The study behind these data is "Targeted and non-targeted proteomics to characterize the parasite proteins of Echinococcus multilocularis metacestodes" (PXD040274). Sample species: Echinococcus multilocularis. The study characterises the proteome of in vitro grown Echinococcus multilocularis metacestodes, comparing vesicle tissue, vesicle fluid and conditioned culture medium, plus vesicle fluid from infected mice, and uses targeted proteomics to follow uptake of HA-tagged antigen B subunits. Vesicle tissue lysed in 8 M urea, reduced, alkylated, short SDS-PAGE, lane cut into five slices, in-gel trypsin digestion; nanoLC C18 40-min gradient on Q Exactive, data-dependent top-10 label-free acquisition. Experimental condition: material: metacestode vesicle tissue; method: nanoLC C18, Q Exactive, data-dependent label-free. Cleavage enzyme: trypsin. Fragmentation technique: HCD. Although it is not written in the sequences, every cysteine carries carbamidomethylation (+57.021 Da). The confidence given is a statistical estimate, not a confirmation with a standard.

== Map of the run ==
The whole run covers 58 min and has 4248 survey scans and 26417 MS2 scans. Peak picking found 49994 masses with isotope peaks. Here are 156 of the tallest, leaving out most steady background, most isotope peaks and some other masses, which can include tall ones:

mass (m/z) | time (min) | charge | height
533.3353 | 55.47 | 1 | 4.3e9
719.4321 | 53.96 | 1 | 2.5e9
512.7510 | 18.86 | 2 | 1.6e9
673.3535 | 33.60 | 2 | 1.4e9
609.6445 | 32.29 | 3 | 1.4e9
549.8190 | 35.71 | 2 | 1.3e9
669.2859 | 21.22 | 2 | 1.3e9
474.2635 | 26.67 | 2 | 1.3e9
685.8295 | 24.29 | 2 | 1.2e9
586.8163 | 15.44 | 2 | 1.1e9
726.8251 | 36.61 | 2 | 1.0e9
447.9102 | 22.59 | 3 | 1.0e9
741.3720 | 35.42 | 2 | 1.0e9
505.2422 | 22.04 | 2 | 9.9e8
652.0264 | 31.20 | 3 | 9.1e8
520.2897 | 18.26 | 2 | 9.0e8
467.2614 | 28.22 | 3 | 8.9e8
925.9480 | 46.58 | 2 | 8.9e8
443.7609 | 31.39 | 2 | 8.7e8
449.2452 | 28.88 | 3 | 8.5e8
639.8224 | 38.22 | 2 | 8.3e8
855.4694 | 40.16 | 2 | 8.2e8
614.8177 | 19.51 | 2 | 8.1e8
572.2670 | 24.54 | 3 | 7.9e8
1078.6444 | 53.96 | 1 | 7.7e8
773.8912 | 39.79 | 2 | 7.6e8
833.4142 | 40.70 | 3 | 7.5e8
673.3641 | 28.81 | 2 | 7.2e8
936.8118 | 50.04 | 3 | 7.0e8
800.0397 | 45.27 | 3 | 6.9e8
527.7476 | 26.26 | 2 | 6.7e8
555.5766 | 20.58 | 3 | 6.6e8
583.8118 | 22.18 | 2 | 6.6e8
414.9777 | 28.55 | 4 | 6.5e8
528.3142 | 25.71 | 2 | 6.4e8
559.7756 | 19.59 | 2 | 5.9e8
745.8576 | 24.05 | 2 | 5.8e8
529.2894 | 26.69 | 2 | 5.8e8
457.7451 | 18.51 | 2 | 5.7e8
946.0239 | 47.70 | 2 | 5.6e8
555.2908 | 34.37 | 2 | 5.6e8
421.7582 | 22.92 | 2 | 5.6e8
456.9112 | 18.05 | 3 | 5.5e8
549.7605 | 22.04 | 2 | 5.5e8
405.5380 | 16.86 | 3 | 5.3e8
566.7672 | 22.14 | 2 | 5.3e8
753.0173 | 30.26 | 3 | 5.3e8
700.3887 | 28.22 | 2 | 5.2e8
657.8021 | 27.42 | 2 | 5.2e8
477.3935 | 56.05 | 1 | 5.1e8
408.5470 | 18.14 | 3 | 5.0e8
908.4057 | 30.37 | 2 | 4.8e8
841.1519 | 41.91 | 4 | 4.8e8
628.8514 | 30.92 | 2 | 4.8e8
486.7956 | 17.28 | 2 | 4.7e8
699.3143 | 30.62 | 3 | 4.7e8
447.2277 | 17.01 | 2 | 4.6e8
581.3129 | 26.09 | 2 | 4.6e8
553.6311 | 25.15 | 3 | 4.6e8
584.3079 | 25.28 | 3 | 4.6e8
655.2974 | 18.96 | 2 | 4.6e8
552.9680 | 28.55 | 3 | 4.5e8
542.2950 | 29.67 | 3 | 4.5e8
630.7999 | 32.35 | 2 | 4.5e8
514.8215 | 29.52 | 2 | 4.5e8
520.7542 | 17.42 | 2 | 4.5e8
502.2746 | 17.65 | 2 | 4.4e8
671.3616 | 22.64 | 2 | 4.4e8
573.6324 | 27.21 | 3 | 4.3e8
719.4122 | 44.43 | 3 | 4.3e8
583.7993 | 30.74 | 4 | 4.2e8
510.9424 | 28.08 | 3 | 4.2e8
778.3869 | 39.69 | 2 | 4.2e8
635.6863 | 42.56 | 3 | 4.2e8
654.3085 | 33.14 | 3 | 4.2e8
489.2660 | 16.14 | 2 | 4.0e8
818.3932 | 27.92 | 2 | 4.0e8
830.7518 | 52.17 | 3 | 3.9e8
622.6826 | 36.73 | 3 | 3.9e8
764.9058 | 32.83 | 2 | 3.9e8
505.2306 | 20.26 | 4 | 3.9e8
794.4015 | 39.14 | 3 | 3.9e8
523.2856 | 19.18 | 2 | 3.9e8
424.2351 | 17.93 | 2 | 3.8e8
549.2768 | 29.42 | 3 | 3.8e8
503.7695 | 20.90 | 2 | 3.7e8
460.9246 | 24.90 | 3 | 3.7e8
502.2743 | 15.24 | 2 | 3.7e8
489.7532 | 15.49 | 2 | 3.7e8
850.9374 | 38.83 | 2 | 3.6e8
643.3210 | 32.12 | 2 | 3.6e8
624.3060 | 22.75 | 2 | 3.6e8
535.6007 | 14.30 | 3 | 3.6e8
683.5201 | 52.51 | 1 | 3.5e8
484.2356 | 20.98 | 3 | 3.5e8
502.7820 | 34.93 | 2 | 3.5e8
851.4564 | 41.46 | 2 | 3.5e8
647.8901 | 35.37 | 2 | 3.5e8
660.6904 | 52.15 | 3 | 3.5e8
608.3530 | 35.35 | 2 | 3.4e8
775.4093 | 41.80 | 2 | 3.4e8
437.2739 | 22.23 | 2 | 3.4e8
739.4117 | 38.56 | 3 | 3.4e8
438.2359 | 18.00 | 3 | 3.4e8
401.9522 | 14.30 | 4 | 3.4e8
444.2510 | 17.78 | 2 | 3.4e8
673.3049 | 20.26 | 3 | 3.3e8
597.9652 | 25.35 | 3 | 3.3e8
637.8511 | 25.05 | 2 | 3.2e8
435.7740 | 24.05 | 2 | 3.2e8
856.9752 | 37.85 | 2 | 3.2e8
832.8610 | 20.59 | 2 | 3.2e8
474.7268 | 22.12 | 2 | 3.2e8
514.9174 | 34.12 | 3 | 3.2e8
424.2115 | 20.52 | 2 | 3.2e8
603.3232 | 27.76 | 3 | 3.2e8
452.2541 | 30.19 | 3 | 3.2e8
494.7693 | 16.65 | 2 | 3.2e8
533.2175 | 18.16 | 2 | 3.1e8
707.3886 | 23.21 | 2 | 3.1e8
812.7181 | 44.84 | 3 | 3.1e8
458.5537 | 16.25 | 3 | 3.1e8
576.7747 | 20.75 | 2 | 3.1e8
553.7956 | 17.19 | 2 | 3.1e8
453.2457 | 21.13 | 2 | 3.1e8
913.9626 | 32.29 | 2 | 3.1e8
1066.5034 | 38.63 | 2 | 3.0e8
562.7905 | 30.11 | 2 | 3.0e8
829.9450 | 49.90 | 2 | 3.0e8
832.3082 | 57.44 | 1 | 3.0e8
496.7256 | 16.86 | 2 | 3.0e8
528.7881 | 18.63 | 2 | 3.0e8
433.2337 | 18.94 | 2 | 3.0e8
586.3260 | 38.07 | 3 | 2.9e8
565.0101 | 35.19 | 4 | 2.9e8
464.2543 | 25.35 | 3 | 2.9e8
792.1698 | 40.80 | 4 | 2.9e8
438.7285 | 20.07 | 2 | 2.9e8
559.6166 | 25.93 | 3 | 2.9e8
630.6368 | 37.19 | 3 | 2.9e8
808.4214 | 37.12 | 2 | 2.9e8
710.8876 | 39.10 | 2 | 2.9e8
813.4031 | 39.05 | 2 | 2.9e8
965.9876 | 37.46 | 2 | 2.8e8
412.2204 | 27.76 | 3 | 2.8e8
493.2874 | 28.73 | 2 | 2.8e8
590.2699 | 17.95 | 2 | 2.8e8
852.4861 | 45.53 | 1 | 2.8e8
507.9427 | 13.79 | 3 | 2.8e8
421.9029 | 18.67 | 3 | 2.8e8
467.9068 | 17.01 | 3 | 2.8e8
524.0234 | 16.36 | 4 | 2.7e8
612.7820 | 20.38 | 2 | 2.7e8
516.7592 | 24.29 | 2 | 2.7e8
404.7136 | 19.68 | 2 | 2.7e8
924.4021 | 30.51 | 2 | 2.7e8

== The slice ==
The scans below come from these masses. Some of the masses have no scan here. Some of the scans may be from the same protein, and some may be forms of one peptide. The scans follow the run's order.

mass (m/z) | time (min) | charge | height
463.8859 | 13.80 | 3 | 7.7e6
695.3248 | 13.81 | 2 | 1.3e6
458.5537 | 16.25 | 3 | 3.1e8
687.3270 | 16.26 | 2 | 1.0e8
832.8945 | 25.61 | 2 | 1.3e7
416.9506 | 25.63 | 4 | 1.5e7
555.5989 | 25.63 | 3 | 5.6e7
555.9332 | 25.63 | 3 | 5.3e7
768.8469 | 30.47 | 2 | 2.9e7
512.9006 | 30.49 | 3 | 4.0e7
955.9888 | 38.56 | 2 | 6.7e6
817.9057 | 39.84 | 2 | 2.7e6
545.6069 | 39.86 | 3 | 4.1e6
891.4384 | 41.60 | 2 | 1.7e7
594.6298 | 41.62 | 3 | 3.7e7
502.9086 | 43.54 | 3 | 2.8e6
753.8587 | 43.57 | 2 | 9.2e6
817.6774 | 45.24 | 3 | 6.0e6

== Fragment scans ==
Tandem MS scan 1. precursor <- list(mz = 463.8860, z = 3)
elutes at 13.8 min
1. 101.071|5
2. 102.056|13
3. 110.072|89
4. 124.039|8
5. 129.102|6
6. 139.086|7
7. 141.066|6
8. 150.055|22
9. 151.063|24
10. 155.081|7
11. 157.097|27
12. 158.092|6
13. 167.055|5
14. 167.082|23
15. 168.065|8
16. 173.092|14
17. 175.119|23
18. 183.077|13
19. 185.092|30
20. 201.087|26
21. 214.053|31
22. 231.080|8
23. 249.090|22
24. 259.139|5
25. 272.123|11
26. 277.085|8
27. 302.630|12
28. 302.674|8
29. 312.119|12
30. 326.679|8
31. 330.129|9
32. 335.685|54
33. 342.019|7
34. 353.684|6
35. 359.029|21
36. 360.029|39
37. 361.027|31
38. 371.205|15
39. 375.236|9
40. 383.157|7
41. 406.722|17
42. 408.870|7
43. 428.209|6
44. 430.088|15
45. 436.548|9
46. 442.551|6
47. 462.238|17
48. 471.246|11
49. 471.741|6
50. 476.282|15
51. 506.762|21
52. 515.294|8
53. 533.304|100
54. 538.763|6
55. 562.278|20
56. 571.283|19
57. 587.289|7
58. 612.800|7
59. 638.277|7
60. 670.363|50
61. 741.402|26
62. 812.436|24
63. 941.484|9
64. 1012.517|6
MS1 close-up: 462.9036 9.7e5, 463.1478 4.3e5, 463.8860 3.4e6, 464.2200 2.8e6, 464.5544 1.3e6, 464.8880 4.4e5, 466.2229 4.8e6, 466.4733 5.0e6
First choice: TM[+15.9949]EAEAAHGTVTR - 0.99
Protein: Isocitrate dehydrogenase [NADP] (EmuJ_001068500, A0A068YDW6)
Assignments:
m/z 102.056: imm E
m/z 110.072: imm H
m/z 158.092: y1-NH3
m/z 173.092: int EA-CO
m/z 175.119: y1
m/z 183.077: int EA-H2O
m/z 185.092: b2-CH4SO
m/z 201.087: int EA
m/z 231.080: b2-H2O
m/z 249.090: b2
m/z 259.139: y2-NH3
m/z 272.123: int AEA
m/z 277.085: int M[+15.9949]E
m/z 312.119: int EAE-H2O
m/z 326.679: y6-H2O++
m/z 330.129: int EAE
m/z 335.685: y6++
m/z 371.205: y7++
m/z 375.236: y3
m/z 406.722: y8++
m/z 442.551: prec-CH4SO+++
m/z 462.238: y9-H2O++
m/z 471.246: y9++
m/z 476.282: y4
m/z 506.762: y10++
m/z 515.294: y5-H2O
m/z 533.304: y5
m/z 562.278: y11-H2O++
m/z 571.283: y11++
m/z 670.363: y6
m/z 741.402: y7
m/z 812.436: y8
m/z 941.484: y9
m/z 1012.517: y10

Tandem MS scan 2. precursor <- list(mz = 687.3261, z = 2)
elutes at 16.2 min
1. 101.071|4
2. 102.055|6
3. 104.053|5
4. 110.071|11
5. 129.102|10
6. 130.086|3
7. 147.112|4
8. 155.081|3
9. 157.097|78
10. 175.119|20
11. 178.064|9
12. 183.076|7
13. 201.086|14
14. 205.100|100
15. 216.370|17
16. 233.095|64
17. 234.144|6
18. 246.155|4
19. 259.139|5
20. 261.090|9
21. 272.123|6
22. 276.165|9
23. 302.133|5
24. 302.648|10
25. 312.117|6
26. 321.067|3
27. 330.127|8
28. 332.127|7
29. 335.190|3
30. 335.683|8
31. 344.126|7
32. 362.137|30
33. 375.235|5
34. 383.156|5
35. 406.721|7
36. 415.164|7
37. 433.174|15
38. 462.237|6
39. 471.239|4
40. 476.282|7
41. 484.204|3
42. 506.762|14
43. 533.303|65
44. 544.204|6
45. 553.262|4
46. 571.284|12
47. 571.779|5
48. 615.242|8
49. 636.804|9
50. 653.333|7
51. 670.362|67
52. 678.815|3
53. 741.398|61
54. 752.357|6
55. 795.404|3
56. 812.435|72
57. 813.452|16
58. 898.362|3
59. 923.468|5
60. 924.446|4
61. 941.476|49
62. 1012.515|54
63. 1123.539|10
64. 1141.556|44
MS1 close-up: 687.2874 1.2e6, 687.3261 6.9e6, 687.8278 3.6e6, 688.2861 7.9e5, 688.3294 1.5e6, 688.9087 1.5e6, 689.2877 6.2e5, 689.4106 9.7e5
Compared with scan 1, the neutral mass is about 16.00 Da lighter. Recurring here: that scan's y7, y8, y8++, y9, y9++, y10, y10++ and y11++. Shifted by that mass: scan 1's b2 to 233.095.
First choice: TMEAEAAHGTVTR - 0.99
Protein: Isocitrate dehydrogenase [NADP] (EmuJ_001068500, A0A068YDW6)
Assignments:
m/z 102.055: imm E
m/z 104.053: imm M
m/z 110.071: imm H
m/z 175.119: y1
m/z 183.076: int EA-H2O
m/z 201.086: int EA
m/z 205.100: a2
m/z 233.095: b2
m/z 259.139: y2-NH3
m/z 261.090: int ME
m/z 272.123: int AEA
m/z 276.165: y2
m/z 312.117: int EAE-H2O
m/z 330.127: int EAE
m/z 332.127: int MEA
m/z 335.683: y6++
m/z 344.126: b3-H2O
m/z 362.137: b3
m/z 375.235: y3
m/z 406.721: y8++
m/z 415.164: b4-H2O
m/z 433.174: b4
m/z 462.237: y9-H2O++
m/z 471.239: y9++
m/z 476.282: y4
m/z 506.762: y10++
m/z 533.303: y5
m/z 544.204: b5-H2O
m/z 571.284: y11++
m/z 615.242: b6-H2O
m/z 636.804: y12++
m/z 653.333: y6-NH3
m/z 670.362: y6
m/z 678.815: prec-NH3++
m/z 741.398: y7
m/z 795.404: y8-NH3
m/z 812.435: y8
m/z 898.362: b9
m/z 923.468: y9-H2O
m/z 924.446: y9-NH3
m/z 941.476: y9
m/z 1012.515: y10
m/z 1123.539: y11-H2O
m/z 1141.556: y11

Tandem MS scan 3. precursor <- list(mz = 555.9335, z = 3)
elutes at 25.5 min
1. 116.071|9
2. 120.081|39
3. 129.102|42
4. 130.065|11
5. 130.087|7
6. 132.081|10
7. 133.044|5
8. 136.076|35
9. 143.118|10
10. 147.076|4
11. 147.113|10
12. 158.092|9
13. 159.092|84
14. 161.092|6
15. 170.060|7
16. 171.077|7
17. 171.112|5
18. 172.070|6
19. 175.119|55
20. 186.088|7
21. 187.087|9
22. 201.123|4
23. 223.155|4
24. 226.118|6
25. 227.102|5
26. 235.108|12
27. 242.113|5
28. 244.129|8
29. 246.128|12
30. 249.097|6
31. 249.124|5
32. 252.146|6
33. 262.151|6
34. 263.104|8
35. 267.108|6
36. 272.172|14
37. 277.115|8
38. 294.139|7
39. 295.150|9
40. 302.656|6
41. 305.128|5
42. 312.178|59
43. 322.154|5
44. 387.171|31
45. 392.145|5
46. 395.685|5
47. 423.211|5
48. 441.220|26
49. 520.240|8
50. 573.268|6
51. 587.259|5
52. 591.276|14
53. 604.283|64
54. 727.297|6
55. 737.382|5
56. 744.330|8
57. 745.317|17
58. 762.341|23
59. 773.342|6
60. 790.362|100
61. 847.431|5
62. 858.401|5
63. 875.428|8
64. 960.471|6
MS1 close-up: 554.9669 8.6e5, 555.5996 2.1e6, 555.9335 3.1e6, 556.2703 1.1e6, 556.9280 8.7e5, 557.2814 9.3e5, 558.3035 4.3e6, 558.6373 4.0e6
First choice: KDFEANGIWYEHR isolated at M+1 - 0.99
Protein: Isocitrate dehydrogenase [NADP] (EmuJ_001068500, A0A068YDW6)
Assignments:
m/z 120.081: imm F
m/z 136.076: imm Y
m/z 143.118: int GI-CO
m/z 158.092: y1-NH3
m/z 159.092: imm W
m/z 171.112: int GI
m/z 172.070: int NG
m/z 175.119: y1
m/z 186.088: int AN
m/z 226.118: b2-H2O
m/z 227.102: b2-NH3
m/z 235.108: int DF-CO
m/z 244.129: b2
m/z 249.097: int EH-H2O
m/z 263.104: int DF
m/z 267.108: int EH
m/z 295.150: y2-NH3
m/z 312.178: y2
m/z 387.171: y5-NH3++
m/z 392.145: int DFE
m/z 395.685: y5++
m/z 423.211: y3-H2O
m/z 441.220: y3
m/z 520.240: b4
m/z 587.259: y4-NH3
m/z 591.276: b5
m/z 604.283: y4
m/z 744.330: b7-H2O
m/z 745.317: b7-NH3
m/z 762.341: b7
m/z 773.342: y5-NH3
m/z 790.362: y5
m/z 847.431: a8
m/z 858.401: b8-NH3
m/z 875.428: b8
m/z 960.471: y7

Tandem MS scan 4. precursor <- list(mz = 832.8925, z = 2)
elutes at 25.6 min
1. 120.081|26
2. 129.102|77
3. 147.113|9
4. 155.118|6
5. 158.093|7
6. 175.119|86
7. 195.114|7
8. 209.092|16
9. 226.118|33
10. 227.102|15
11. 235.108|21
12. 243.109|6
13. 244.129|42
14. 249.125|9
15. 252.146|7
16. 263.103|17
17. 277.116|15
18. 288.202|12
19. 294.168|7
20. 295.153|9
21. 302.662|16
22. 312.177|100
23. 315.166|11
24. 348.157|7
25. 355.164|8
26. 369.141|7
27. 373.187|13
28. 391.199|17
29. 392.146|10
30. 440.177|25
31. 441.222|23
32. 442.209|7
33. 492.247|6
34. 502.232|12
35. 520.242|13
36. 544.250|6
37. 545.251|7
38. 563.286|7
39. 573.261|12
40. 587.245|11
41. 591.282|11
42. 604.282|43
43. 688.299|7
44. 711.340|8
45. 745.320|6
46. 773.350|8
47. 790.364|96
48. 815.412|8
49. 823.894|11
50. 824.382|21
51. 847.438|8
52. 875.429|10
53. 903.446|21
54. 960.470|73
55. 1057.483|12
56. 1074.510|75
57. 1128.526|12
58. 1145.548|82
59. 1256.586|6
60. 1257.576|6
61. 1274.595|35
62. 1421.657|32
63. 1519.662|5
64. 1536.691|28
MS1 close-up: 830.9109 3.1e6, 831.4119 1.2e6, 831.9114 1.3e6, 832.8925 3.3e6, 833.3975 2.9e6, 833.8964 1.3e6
First choice: KDFEANGIWYEHR - 0.99
Protein: Isocitrate dehydrogenase [NADP] (EmuJ_001068500, A0A068YDW6)
Assignments:
m/z 120.081: imm F
m/z 158.093: y1-NH3
m/z 175.119: y1
m/z 226.118: b2-H2O
m/z 227.102: b2-NH3
m/z 235.108: int DF-CO
m/z 243.109: int ANG
m/z 244.129: b2
m/z 263.103: int DF
m/z 294.168: y2-H2O
m/z 295.153: y2-NH3
m/z 312.177: y2
m/z 348.157: int FEA
m/z 373.187: b3-H2O
m/z 391.199: b3
m/z 392.146: int DFE
m/z 441.222: y3
m/z 492.247: a4
m/z 502.232: b4-H2O
m/z 520.242: b4
m/z 563.286: a5
m/z 573.261: b5-H2O
m/z 591.282: b5
m/z 604.282: y4
m/z 688.299: b6-NH3
m/z 711.340: y11++
m/z 745.320: b7-NH3
m/z 773.350: y5-NH3
m/z 790.364: y5
m/z 823.894: prec-H2O++
m/z 824.382: prec-NH3++
m/z 847.438: a8
m/z 875.429: b8
m/z 903.446: y6
m/z 960.470: y7
m/z 1057.483: y8-NH3
m/z 1074.510: y8
m/z 1128.526: y9-NH3
m/z 1145.548: y9
m/z 1256.586: y10-H2O
m/z 1257.576: y10-NH3
m/z 1274.595: y10
m/z 1421.657: y11
m/z 1519.662: y12-NH3
m/z 1536.691: y12

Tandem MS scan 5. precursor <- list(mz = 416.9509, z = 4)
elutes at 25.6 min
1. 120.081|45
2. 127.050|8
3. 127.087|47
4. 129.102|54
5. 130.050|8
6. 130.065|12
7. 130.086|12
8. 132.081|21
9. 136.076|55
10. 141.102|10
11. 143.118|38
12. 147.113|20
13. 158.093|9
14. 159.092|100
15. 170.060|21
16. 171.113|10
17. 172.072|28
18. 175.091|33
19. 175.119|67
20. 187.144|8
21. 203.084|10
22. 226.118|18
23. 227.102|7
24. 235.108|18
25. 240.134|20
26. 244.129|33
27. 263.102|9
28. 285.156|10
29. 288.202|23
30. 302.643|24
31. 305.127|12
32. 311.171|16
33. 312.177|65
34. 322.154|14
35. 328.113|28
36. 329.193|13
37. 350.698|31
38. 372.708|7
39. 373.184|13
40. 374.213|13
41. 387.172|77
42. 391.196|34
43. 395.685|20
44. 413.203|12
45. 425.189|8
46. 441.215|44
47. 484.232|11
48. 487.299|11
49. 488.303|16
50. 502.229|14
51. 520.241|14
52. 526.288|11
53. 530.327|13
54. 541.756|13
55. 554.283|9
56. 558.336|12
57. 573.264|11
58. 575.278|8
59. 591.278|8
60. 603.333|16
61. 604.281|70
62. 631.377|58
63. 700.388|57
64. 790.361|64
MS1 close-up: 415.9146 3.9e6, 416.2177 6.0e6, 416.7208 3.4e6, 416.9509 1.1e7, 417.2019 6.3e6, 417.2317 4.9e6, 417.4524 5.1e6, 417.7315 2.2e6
The same neutral mass as scan 4, in a different charge state and at about the same time. Shared peaks include scan 4's b3, b4, b5, y1, y2, y3, y4 and y5.
First choice: KDFEANGIWYEHR - 0.99
Protein: Isocitrate dehydrogenase [NADP] (EmuJ_001068500, A0A068YDW6)
Assignments:
m/z 120.081: imm F
m/z 136.076: imm Y
m/z 143.118: int GI-CO
m/z 158.093: y1-NH3
m/z 159.092: imm W
m/z 171.113: int GI
m/z 172.072: int NG
m/z 175.119: y1
m/z 226.118: b2-H2O
m/z 227.102: b2-NH3
m/z 235.108: int DF-CO
m/z 244.129: b2
m/z 263.102: int DF
m/z 285.156: int NGI
m/z 302.643: y4++
m/z 312.177: y2
m/z 373.184: b3-H2O
m/z 387.172: y5-NH3++
m/z 391.196: b3
m/z 395.685: y5++
m/z 441.215: y3
m/z 502.229: b4-H2O
m/z 520.241: b4
m/z 573.264: b5-H2O
m/z 591.278: b5
m/z 604.281: y4
m/z 790.361: y5

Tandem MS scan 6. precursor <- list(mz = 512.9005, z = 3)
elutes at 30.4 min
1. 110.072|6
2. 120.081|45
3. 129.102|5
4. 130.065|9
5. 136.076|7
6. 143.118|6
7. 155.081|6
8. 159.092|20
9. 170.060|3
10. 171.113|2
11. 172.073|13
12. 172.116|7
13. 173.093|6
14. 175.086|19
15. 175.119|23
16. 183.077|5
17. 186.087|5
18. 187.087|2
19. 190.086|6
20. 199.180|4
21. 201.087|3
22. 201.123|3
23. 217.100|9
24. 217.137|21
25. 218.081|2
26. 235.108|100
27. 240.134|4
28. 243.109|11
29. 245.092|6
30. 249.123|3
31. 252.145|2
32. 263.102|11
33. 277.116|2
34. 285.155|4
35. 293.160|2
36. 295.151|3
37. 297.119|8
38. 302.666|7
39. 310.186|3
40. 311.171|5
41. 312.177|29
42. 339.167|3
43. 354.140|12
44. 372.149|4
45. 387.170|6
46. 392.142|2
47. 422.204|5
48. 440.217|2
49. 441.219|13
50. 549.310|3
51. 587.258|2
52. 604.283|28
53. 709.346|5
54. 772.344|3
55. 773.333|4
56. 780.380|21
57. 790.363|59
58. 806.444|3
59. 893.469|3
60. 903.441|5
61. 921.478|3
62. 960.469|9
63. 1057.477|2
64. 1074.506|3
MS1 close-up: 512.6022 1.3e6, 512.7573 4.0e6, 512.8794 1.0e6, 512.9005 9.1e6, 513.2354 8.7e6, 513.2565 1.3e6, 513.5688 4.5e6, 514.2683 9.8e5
Relative to scan 4, the neutral mass is about 128.09 Da lighter. Recurring here: scan 4's y1, y2, y3, y4, y5, y6, y7 and y8. Shifted by that mass: that scan's b3 to 263.102 (b2 here), b4 to 392.142 (b3 here).
First choice: DFEANGIWYEHR - 0.99
Protein: Isocitrate dehydrogenase [NADP] (EmuJ_001068500, A0A068YDW6)
Assignments:
m/z 110.072: imm H
m/z 120.081: imm F
m/z 136.076: imm Y
m/z 143.118: int GI-CO
m/z 159.092: imm W
m/z 171.113: int GI
m/z 172.073: int NG
m/z 173.093: int EA-CO
m/z 175.119: y1
m/z 183.077: int EA-H2O
m/z 186.087: int AN
m/z 201.087: int EA
m/z 235.108: a2
m/z 243.109: int ANG
m/z 245.092: b2-H2O
m/z 249.123: int FE-CO
m/z 263.102: b2
m/z 277.116: int FE
m/z 285.155: int NGI
m/z 295.151: y2-NH3
m/z 312.177: y2
m/z 372.149: int EANG
m/z 387.170: y5-NH3++
m/z 392.142: b3
m/z 441.219: y3
m/z 587.258: y4-NH3
m/z 604.283: y4
m/z 772.344: y5-H2O
m/z 773.333: y5-NH3
m/z 790.363: y5
m/z 903.441: y6
m/z 960.469: y7
m/z 1057.477: y8-NH3
m/z 1074.506: y8
Looks chimeric with: MIACNIFR [z=2] - y4 549.310, y5 709.346, y6 780.380, y7 893.469

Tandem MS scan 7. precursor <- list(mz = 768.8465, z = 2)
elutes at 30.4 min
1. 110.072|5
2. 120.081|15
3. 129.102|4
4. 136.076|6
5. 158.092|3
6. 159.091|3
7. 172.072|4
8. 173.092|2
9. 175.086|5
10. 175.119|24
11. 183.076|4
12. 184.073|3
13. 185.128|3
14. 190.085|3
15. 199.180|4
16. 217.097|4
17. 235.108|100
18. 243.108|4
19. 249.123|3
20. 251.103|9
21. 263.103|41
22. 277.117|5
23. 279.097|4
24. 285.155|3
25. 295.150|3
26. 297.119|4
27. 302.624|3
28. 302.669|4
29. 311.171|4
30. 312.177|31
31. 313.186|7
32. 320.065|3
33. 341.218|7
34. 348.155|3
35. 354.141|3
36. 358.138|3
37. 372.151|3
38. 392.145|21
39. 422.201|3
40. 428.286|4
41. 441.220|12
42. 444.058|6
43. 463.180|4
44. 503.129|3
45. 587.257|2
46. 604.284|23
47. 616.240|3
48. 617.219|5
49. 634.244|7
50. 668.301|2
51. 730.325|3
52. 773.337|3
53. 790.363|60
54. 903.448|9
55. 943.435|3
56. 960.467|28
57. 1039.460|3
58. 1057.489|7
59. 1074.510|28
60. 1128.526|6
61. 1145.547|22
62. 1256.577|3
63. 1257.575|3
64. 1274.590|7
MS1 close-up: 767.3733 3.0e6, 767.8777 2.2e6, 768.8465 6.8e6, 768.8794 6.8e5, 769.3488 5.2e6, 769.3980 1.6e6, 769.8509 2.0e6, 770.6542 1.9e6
Same neutral mass as scan 6, at another charge and at about the same time. Shared peaks include scan 6's y1, y2, y3, y4, y5, y6, y7 and y8.
First choice: DFEANGIWYEHR - 0.99
Protein: Isocitrate dehydrogenase [NADP] (EmuJ_001068500, A0A068YDW6)
Assignments:
m/z 110.072: imm H
m/z 120.081: imm F
m/z 136.076: imm Y
m/z 158.092: y1-NH3
m/z 159.091: imm W
m/z 172.072: int NG
m/z 175.119: y1
m/z 235.108: a2
m/z 243.108: int ANG
m/z 249.123: int FE-CO
m/z 263.103: b2
m/z 277.117: int FE
m/z 285.155: int NGI
m/z 295.150: y2-NH3
m/z 312.177: y2
m/z 348.155: int FEA
m/z 372.151: int EANG
m/z 392.145: b3
m/z 441.220: y3
m/z 463.180: b4
m/z 587.257: y4-NH3
m/z 604.284: y4
m/z 616.240: b6-H2O
m/z 617.219: b6-NH3
m/z 634.244: b6
m/z 773.337: y5-NH3
m/z 790.363: y5
m/z 903.448: y6
m/z 943.435: y7-NH3
m/z 960.467: y7
m/z 1057.489: y8-NH3
m/z 1074.510: y8
m/z 1128.526: y9-NH3
m/z 1145.547: y9
m/z 1256.577: y10-H2O
m/z 1257.575: y10-NH3
m/z 1274.590: y10

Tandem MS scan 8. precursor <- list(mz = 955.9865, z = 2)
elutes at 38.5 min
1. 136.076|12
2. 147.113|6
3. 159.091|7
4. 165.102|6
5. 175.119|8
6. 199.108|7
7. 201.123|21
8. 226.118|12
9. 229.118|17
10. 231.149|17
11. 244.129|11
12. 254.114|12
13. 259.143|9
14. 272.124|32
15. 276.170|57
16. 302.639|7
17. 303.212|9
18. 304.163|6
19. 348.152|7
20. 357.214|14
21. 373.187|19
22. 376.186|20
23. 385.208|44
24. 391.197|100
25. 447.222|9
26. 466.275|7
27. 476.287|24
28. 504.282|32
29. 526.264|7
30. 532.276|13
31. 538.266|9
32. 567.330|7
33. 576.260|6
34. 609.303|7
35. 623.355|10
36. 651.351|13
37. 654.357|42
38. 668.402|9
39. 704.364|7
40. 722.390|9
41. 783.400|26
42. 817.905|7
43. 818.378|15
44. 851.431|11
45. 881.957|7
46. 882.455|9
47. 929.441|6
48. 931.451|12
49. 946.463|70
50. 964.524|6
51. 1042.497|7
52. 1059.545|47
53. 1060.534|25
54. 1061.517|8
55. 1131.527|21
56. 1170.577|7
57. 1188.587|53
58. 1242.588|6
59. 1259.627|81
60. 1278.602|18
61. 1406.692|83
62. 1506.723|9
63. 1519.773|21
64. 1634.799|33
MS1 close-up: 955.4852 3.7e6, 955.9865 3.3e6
First choice: FKDIFAEIYESTYRK isolated at M+1 - 0.99
Protein: Isocitrate dehydrogenase [NADP] (EmuJ_001068500, A0A068YDW6)
Assignments:
m/z 136.076: imm Y
m/z 147.113: y1
m/z 201.123: int DI-CO
m/z 229.118: int DI
m/z 244.129: int KD
m/z 259.143: b2-NH3
m/z 276.170: b2
m/z 303.212: y2
m/z 348.152: int FAE
m/z 357.214: int KDI
m/z 373.187: b3-H2O
m/z 376.186: int DIF
m/z 391.197: b3
m/z 447.222: int DIFA
m/z 466.275: y3
m/z 476.287: a4
m/z 504.282: b4
m/z 567.330: y4
m/z 623.355: a5
m/z 651.351: b5
m/z 654.357: y5
m/z 722.390: b6
m/z 783.400: y6
m/z 817.905: y13++
m/z 851.431: b7
m/z 881.957: y14++
m/z 882.455: y14++ isotope
m/z 929.441: y7-NH3
m/z 946.463: y7
m/z 964.524: b8
m/z 1059.545: y8
m/z 1170.577: y9-H2O
m/z 1188.587: y9
m/z 1242.588: y10-NH3
m/z 1259.627: y10
m/z 1406.692: y11
m/z 1519.773: y12
m/z 1634.799: y13

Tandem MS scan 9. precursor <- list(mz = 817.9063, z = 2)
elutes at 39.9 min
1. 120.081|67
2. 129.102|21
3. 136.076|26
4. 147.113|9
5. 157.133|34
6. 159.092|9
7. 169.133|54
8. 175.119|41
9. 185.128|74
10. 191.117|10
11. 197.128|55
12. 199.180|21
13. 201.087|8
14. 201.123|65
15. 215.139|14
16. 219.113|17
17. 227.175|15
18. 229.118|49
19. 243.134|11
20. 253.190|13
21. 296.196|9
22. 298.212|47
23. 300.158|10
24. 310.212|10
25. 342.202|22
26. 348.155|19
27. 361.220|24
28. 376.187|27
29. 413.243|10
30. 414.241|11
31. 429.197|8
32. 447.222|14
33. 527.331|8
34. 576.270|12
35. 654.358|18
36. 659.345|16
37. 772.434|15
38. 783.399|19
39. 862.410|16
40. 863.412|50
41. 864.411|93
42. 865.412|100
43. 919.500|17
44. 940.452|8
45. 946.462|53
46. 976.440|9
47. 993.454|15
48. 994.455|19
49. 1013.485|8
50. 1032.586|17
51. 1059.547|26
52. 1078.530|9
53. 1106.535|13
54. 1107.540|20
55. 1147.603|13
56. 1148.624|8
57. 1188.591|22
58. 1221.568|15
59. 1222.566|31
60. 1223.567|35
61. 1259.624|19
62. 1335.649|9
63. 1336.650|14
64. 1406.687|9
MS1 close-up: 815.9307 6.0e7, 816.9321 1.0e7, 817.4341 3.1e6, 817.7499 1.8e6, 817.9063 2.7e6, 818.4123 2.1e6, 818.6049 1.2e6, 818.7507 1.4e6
First choice: DIFAEIYESTYRK - 0.99
Protein: Isocitrate dehydrogenase [NADP] (EmuJ_001068500, A0A068YDW6)
Assignments:
m/z 120.081: imm F
m/z 129.102: y1-H2O
m/z 136.076: imm Y
m/z 147.113: y1
m/z 201.123: a2
m/z 229.118: b2
m/z 348.155: int FAE
m/z 376.187: b3
m/z 447.222: b4
m/z 576.270: b5
m/z 654.358: y5
m/z 783.399: y6
m/z 946.462: y7
m/z 1059.547: y8
m/z 1188.591: y9
m/z 1259.624: y10
m/z 1406.687: y11

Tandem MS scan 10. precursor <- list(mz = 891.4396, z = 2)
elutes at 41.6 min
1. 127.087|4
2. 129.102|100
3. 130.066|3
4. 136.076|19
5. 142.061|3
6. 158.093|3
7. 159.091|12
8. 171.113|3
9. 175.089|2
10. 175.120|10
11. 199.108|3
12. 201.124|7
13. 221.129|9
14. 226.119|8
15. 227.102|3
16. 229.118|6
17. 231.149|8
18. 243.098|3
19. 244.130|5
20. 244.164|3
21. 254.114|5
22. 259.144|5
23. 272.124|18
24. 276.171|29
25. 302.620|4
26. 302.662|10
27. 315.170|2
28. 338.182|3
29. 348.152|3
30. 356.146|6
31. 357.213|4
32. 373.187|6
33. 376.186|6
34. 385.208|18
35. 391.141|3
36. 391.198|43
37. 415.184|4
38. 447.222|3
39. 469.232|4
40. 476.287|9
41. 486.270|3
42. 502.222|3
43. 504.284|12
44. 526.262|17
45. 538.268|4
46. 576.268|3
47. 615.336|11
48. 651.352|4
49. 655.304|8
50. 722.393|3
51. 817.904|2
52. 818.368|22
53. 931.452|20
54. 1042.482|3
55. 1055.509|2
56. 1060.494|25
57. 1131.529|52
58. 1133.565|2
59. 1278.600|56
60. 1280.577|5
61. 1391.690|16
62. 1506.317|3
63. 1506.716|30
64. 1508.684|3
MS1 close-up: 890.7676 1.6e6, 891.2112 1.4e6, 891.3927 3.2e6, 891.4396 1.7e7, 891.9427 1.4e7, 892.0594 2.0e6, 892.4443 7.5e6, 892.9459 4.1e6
First choice: FKDIFAEIYESTYR - 0.99
Protein: Isocitrate dehydrogenase [NADP] (EmuJ_001068500, A0A068YDW6)
Assignments:
m/z 136.076: imm Y
m/z 158.093: y1-NH3
m/z 175.120: y1
m/z 201.124: int DI-CO
m/z 229.118: int DI
m/z 244.130: int KD
m/z 259.144: b2-NH3
m/z 276.171: b2
m/z 338.182: y2
m/z 357.213: int KDI
m/z 373.187: b3-H2O
m/z 376.186: int DIF
m/z 391.198: b3
m/z 447.222: int DIFA
m/z 476.287: a4
m/z 486.270: b4-H2O
m/z 504.284: b4
m/z 526.262: y4
m/z 651.352: b5
m/z 655.304: y5
m/z 722.393: b6
m/z 817.904: y13++
m/z 818.368: y6
m/z 931.452: y7
m/z 1042.482: y8-H2O
m/z 1060.494: y8
m/z 1131.529: y9
m/z 1278.600: y10
m/z 1391.690: y11
m/z 1506.716: y12

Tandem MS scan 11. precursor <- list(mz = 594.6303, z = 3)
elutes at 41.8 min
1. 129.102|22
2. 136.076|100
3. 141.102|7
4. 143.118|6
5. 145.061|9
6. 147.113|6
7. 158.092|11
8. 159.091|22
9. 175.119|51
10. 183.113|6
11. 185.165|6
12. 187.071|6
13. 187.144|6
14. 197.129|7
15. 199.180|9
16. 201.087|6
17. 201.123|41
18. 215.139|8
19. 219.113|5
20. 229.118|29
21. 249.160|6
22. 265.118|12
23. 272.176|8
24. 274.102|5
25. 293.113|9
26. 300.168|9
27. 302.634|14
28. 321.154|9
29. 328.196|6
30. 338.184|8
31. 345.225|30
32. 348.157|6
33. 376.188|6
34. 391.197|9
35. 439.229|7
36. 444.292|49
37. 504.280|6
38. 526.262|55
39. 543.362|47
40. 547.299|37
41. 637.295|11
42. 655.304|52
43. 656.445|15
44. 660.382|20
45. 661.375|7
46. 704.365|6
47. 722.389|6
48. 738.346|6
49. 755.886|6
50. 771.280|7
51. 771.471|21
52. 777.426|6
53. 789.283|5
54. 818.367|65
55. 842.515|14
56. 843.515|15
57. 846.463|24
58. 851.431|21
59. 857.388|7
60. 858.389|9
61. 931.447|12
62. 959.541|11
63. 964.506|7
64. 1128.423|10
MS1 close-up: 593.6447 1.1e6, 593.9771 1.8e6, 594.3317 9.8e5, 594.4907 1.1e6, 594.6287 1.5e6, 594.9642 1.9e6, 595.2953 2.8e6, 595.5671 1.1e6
The same neutral mass as scan 10, at another charge and at about the same time. The peaks in common include that scan's b4, b6, y1, y2, y4, y5, y6 and y7.
First choice: FKDIFAEIYESTYR - 0.99
Protein: Isocitrate dehydrogenase [NADP] (EmuJ_001068500, A0A068YDW6)
Assignments:
m/z 136.076: imm Y
m/z 158.092: y1-NH3
m/z 175.119: y1
m/z 201.087: int AE
m/z 201.123: int DI-CO
m/z 219.113: int FA
m/z 229.118: int DI
m/z 265.118: int TY
m/z 293.113: int YE
m/z 321.154: y2-NH3
m/z 338.184: y2
m/z 348.157: int FAE
m/z 376.188: int DIF
m/z 391.197: b3
m/z 439.229: y3
m/z 504.280: b4
m/z 526.262: y4
m/z 637.295: y5-H2O
m/z 655.304: y5
m/z 722.389: b6
m/z 818.367: y6
m/z 851.431: b7
m/z 931.447: y7
m/z 964.506: b8

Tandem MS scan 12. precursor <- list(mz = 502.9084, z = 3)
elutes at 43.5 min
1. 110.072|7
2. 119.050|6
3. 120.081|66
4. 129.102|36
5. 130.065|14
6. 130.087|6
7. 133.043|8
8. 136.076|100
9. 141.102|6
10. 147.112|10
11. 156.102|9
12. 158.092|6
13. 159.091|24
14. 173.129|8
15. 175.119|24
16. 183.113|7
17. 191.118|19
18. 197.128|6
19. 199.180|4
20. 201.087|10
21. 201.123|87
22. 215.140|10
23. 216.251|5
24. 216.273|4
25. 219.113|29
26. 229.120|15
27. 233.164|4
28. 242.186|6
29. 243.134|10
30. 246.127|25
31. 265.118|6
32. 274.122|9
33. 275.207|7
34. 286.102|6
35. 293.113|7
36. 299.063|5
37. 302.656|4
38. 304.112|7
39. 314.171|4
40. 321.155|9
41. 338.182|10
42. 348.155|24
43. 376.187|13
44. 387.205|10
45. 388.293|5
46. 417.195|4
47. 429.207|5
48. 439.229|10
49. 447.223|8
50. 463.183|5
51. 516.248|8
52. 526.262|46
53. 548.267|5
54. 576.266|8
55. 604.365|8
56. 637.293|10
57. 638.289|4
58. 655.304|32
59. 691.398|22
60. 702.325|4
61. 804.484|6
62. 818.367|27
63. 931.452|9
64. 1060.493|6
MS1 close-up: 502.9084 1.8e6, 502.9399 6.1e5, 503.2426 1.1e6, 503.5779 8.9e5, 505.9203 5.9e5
Compared with scan 9, the neutral mass is about 128.09 Da lighter. The peaks in common include scan 9's b2, b3, b4 and b5. Shifted by that mass: scan 9's y5 to 526.262 (y4 here), y6 to 655.304 (y5 here), y7 to 818.367 (y6 here), y8 to 931.452 (y7 here), y9 to 1060.493 (y8 here).
First choice: DIFAEIYESTYR - 0.99
Protein: Isocitrate dehydrogenase [NADP] (EmuJ_001068500, A0A068YDW6)
Assignments:
m/z 120.081: imm F
m/z 136.076: imm Y
m/z 158.092: y1-NH3
m/z 175.119: y1
m/z 191.118: int FA-CO
m/z 201.087: int AE
m/z 201.123: a2
m/z 215.140: int EI-CO
m/z 219.113: int FA
m/z 229.120: b2
m/z 243.134: int EI
m/z 265.118: int TY
m/z 293.113: int YE
m/z 314.171: int AEI
m/z 321.155: y2-NH3
m/z 338.182: y2
m/z 348.155: int FAE
m/z 376.187: b3
m/z 439.229: y3
m/z 447.223: b4
m/z 526.262: y4
m/z 548.267: a5
m/z 576.266: b5
m/z 637.293: y5-H2O
m/z 655.304: y5
m/z 818.367: y6
m/z 931.452: y7
m/z 1060.493: y8

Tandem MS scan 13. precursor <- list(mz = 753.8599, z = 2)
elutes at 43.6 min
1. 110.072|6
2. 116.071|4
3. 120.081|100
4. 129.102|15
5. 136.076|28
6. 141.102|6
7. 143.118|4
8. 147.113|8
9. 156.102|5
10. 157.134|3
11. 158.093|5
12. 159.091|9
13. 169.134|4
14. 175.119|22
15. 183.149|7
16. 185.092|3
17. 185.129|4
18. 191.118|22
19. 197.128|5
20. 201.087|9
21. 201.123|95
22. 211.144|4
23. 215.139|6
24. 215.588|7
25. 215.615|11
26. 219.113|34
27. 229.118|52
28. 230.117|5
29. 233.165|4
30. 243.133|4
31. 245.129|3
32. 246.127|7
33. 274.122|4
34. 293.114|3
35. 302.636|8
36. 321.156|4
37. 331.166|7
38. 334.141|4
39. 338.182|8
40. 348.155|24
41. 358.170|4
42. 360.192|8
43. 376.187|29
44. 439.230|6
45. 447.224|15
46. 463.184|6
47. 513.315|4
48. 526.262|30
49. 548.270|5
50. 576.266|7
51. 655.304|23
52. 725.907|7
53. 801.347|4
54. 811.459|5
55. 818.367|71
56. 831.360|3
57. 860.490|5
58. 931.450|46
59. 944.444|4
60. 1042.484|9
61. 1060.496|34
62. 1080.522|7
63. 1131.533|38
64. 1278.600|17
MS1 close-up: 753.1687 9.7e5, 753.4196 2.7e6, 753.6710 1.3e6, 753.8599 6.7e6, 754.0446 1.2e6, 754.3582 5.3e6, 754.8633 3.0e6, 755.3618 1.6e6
The same neutral mass as scan 12, in a different charge state and at about the same time. Recurring here: scan 12's y1, y2, y3, y4, y5, y6, y7 and y8.
First choice: DIFAEIYESTYR - 0.99
Protein: Isocitrate dehydrogenase [NADP] (EmuJ_001068500, A0A068YDW6)
Assignments:
m/z 120.081: imm F
m/z 136.076: imm Y
m/z 158.093: y1-NH3
m/z 175.119: y1
m/z 191.118: int FA-CO
m/z 201.087: int AE
m/z 201.123: a2
m/z 215.139: int EI-CO
m/z 219.113: int FA
m/z 229.118: b2
m/z 243.133: int EI
m/z 293.114: int YE
m/z 321.156: y2-NH3
m/z 338.182: y2
m/z 348.155: int FAE
m/z 376.187: b3
m/z 439.230: y3
m/z 447.224: b4
m/z 526.262: y4
m/z 548.270: a5
m/z 576.266: b5
m/z 655.304: y5
m/z 801.347: y6-NH3
m/z 818.367: y6
m/z 931.450: y7
m/z 1042.484: y8-H2O
m/z 1060.496: y8
m/z 1131.533: y9
m/z 1278.600: y10

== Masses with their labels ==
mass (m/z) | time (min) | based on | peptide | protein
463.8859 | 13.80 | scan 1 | TM[+15.9949]EAEAAHGTVTR | Isocitrate dehydrogenase [NADP] (A0A068YDW6)
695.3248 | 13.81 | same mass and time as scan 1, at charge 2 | TM[+15.9949]EAEAAHGTVTR | Isocitrate dehydrogenase [NADP] (A0A068YDW6)
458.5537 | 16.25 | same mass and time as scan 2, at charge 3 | TMEAEAAHGTVTR | Isocitrate dehydrogenase [NADP] (A0A068YDW6)
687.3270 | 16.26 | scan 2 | TMEAEAAHGTVTR | Isocitrate dehydrogenase [NADP] (A0A068YDW6)
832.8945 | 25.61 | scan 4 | KDFEANGIWYEHR | Isocitrate dehydrogenase [NADP] (A0A068YDW6)
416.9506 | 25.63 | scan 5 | KDFEANGIWYEHR | Isocitrate dehydrogenase [NADP] (A0A068YDW6)
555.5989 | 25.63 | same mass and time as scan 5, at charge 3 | KDFEANGIWYEHR | Isocitrate dehydrogenase [NADP] (A0A068YDW6)
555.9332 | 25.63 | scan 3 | KDFEANGIWYEHR isolated at M+1 | Isocitrate dehydrogenase [NADP] (A0A068YDW6)
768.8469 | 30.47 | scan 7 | DFEANGIWYEHR | Isocitrate dehydrogenase [NADP] (A0A068YDW6)
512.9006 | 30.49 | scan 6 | DFEANGIWYEHR | Isocitrate dehydrogenase [NADP] (A0A068YDW6)
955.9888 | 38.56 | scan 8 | FKDIFAEIYESTYRK isolated at M+1 | Isocitrate dehydrogenase [NADP] (A0A068YDW6)
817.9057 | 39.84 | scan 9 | DIFAEIYESTYRK | Isocitrate dehydrogenase [NADP] (A0A068YDW6)
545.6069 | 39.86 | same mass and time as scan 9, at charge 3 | DIFAEIYESTYRK | Isocitrate dehydrogenase [NADP] (A0A068YDW6)
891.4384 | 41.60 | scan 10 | FKDIFAEIYESTYR | Isocitrate dehydrogenase [NADP] (A0A068YDW6)
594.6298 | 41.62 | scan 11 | FKDIFAEIYESTYR | Isocitrate dehydrogenase [NADP] (A0A068YDW6)
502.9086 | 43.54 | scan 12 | DIFAEIYESTYR | Isocitrate dehydrogenase [NADP] (A0A068YDW6)
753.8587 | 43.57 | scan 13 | DIFAEIYESTYR | Isocitrate dehydrogenase [NADP] (A0A068YDW6)
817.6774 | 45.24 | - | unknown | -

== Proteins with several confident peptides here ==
- Scans 1, 2, 3, 4, 5, 6, 7, 8, 9, 10, 11, 12 and 13: 7 peptides of Isocitrate dehydrogenase [NADP] (EmuJ_001068500, A0A068YDW6). These scans cover residues 233-259 and 312-324 of its 419 residues.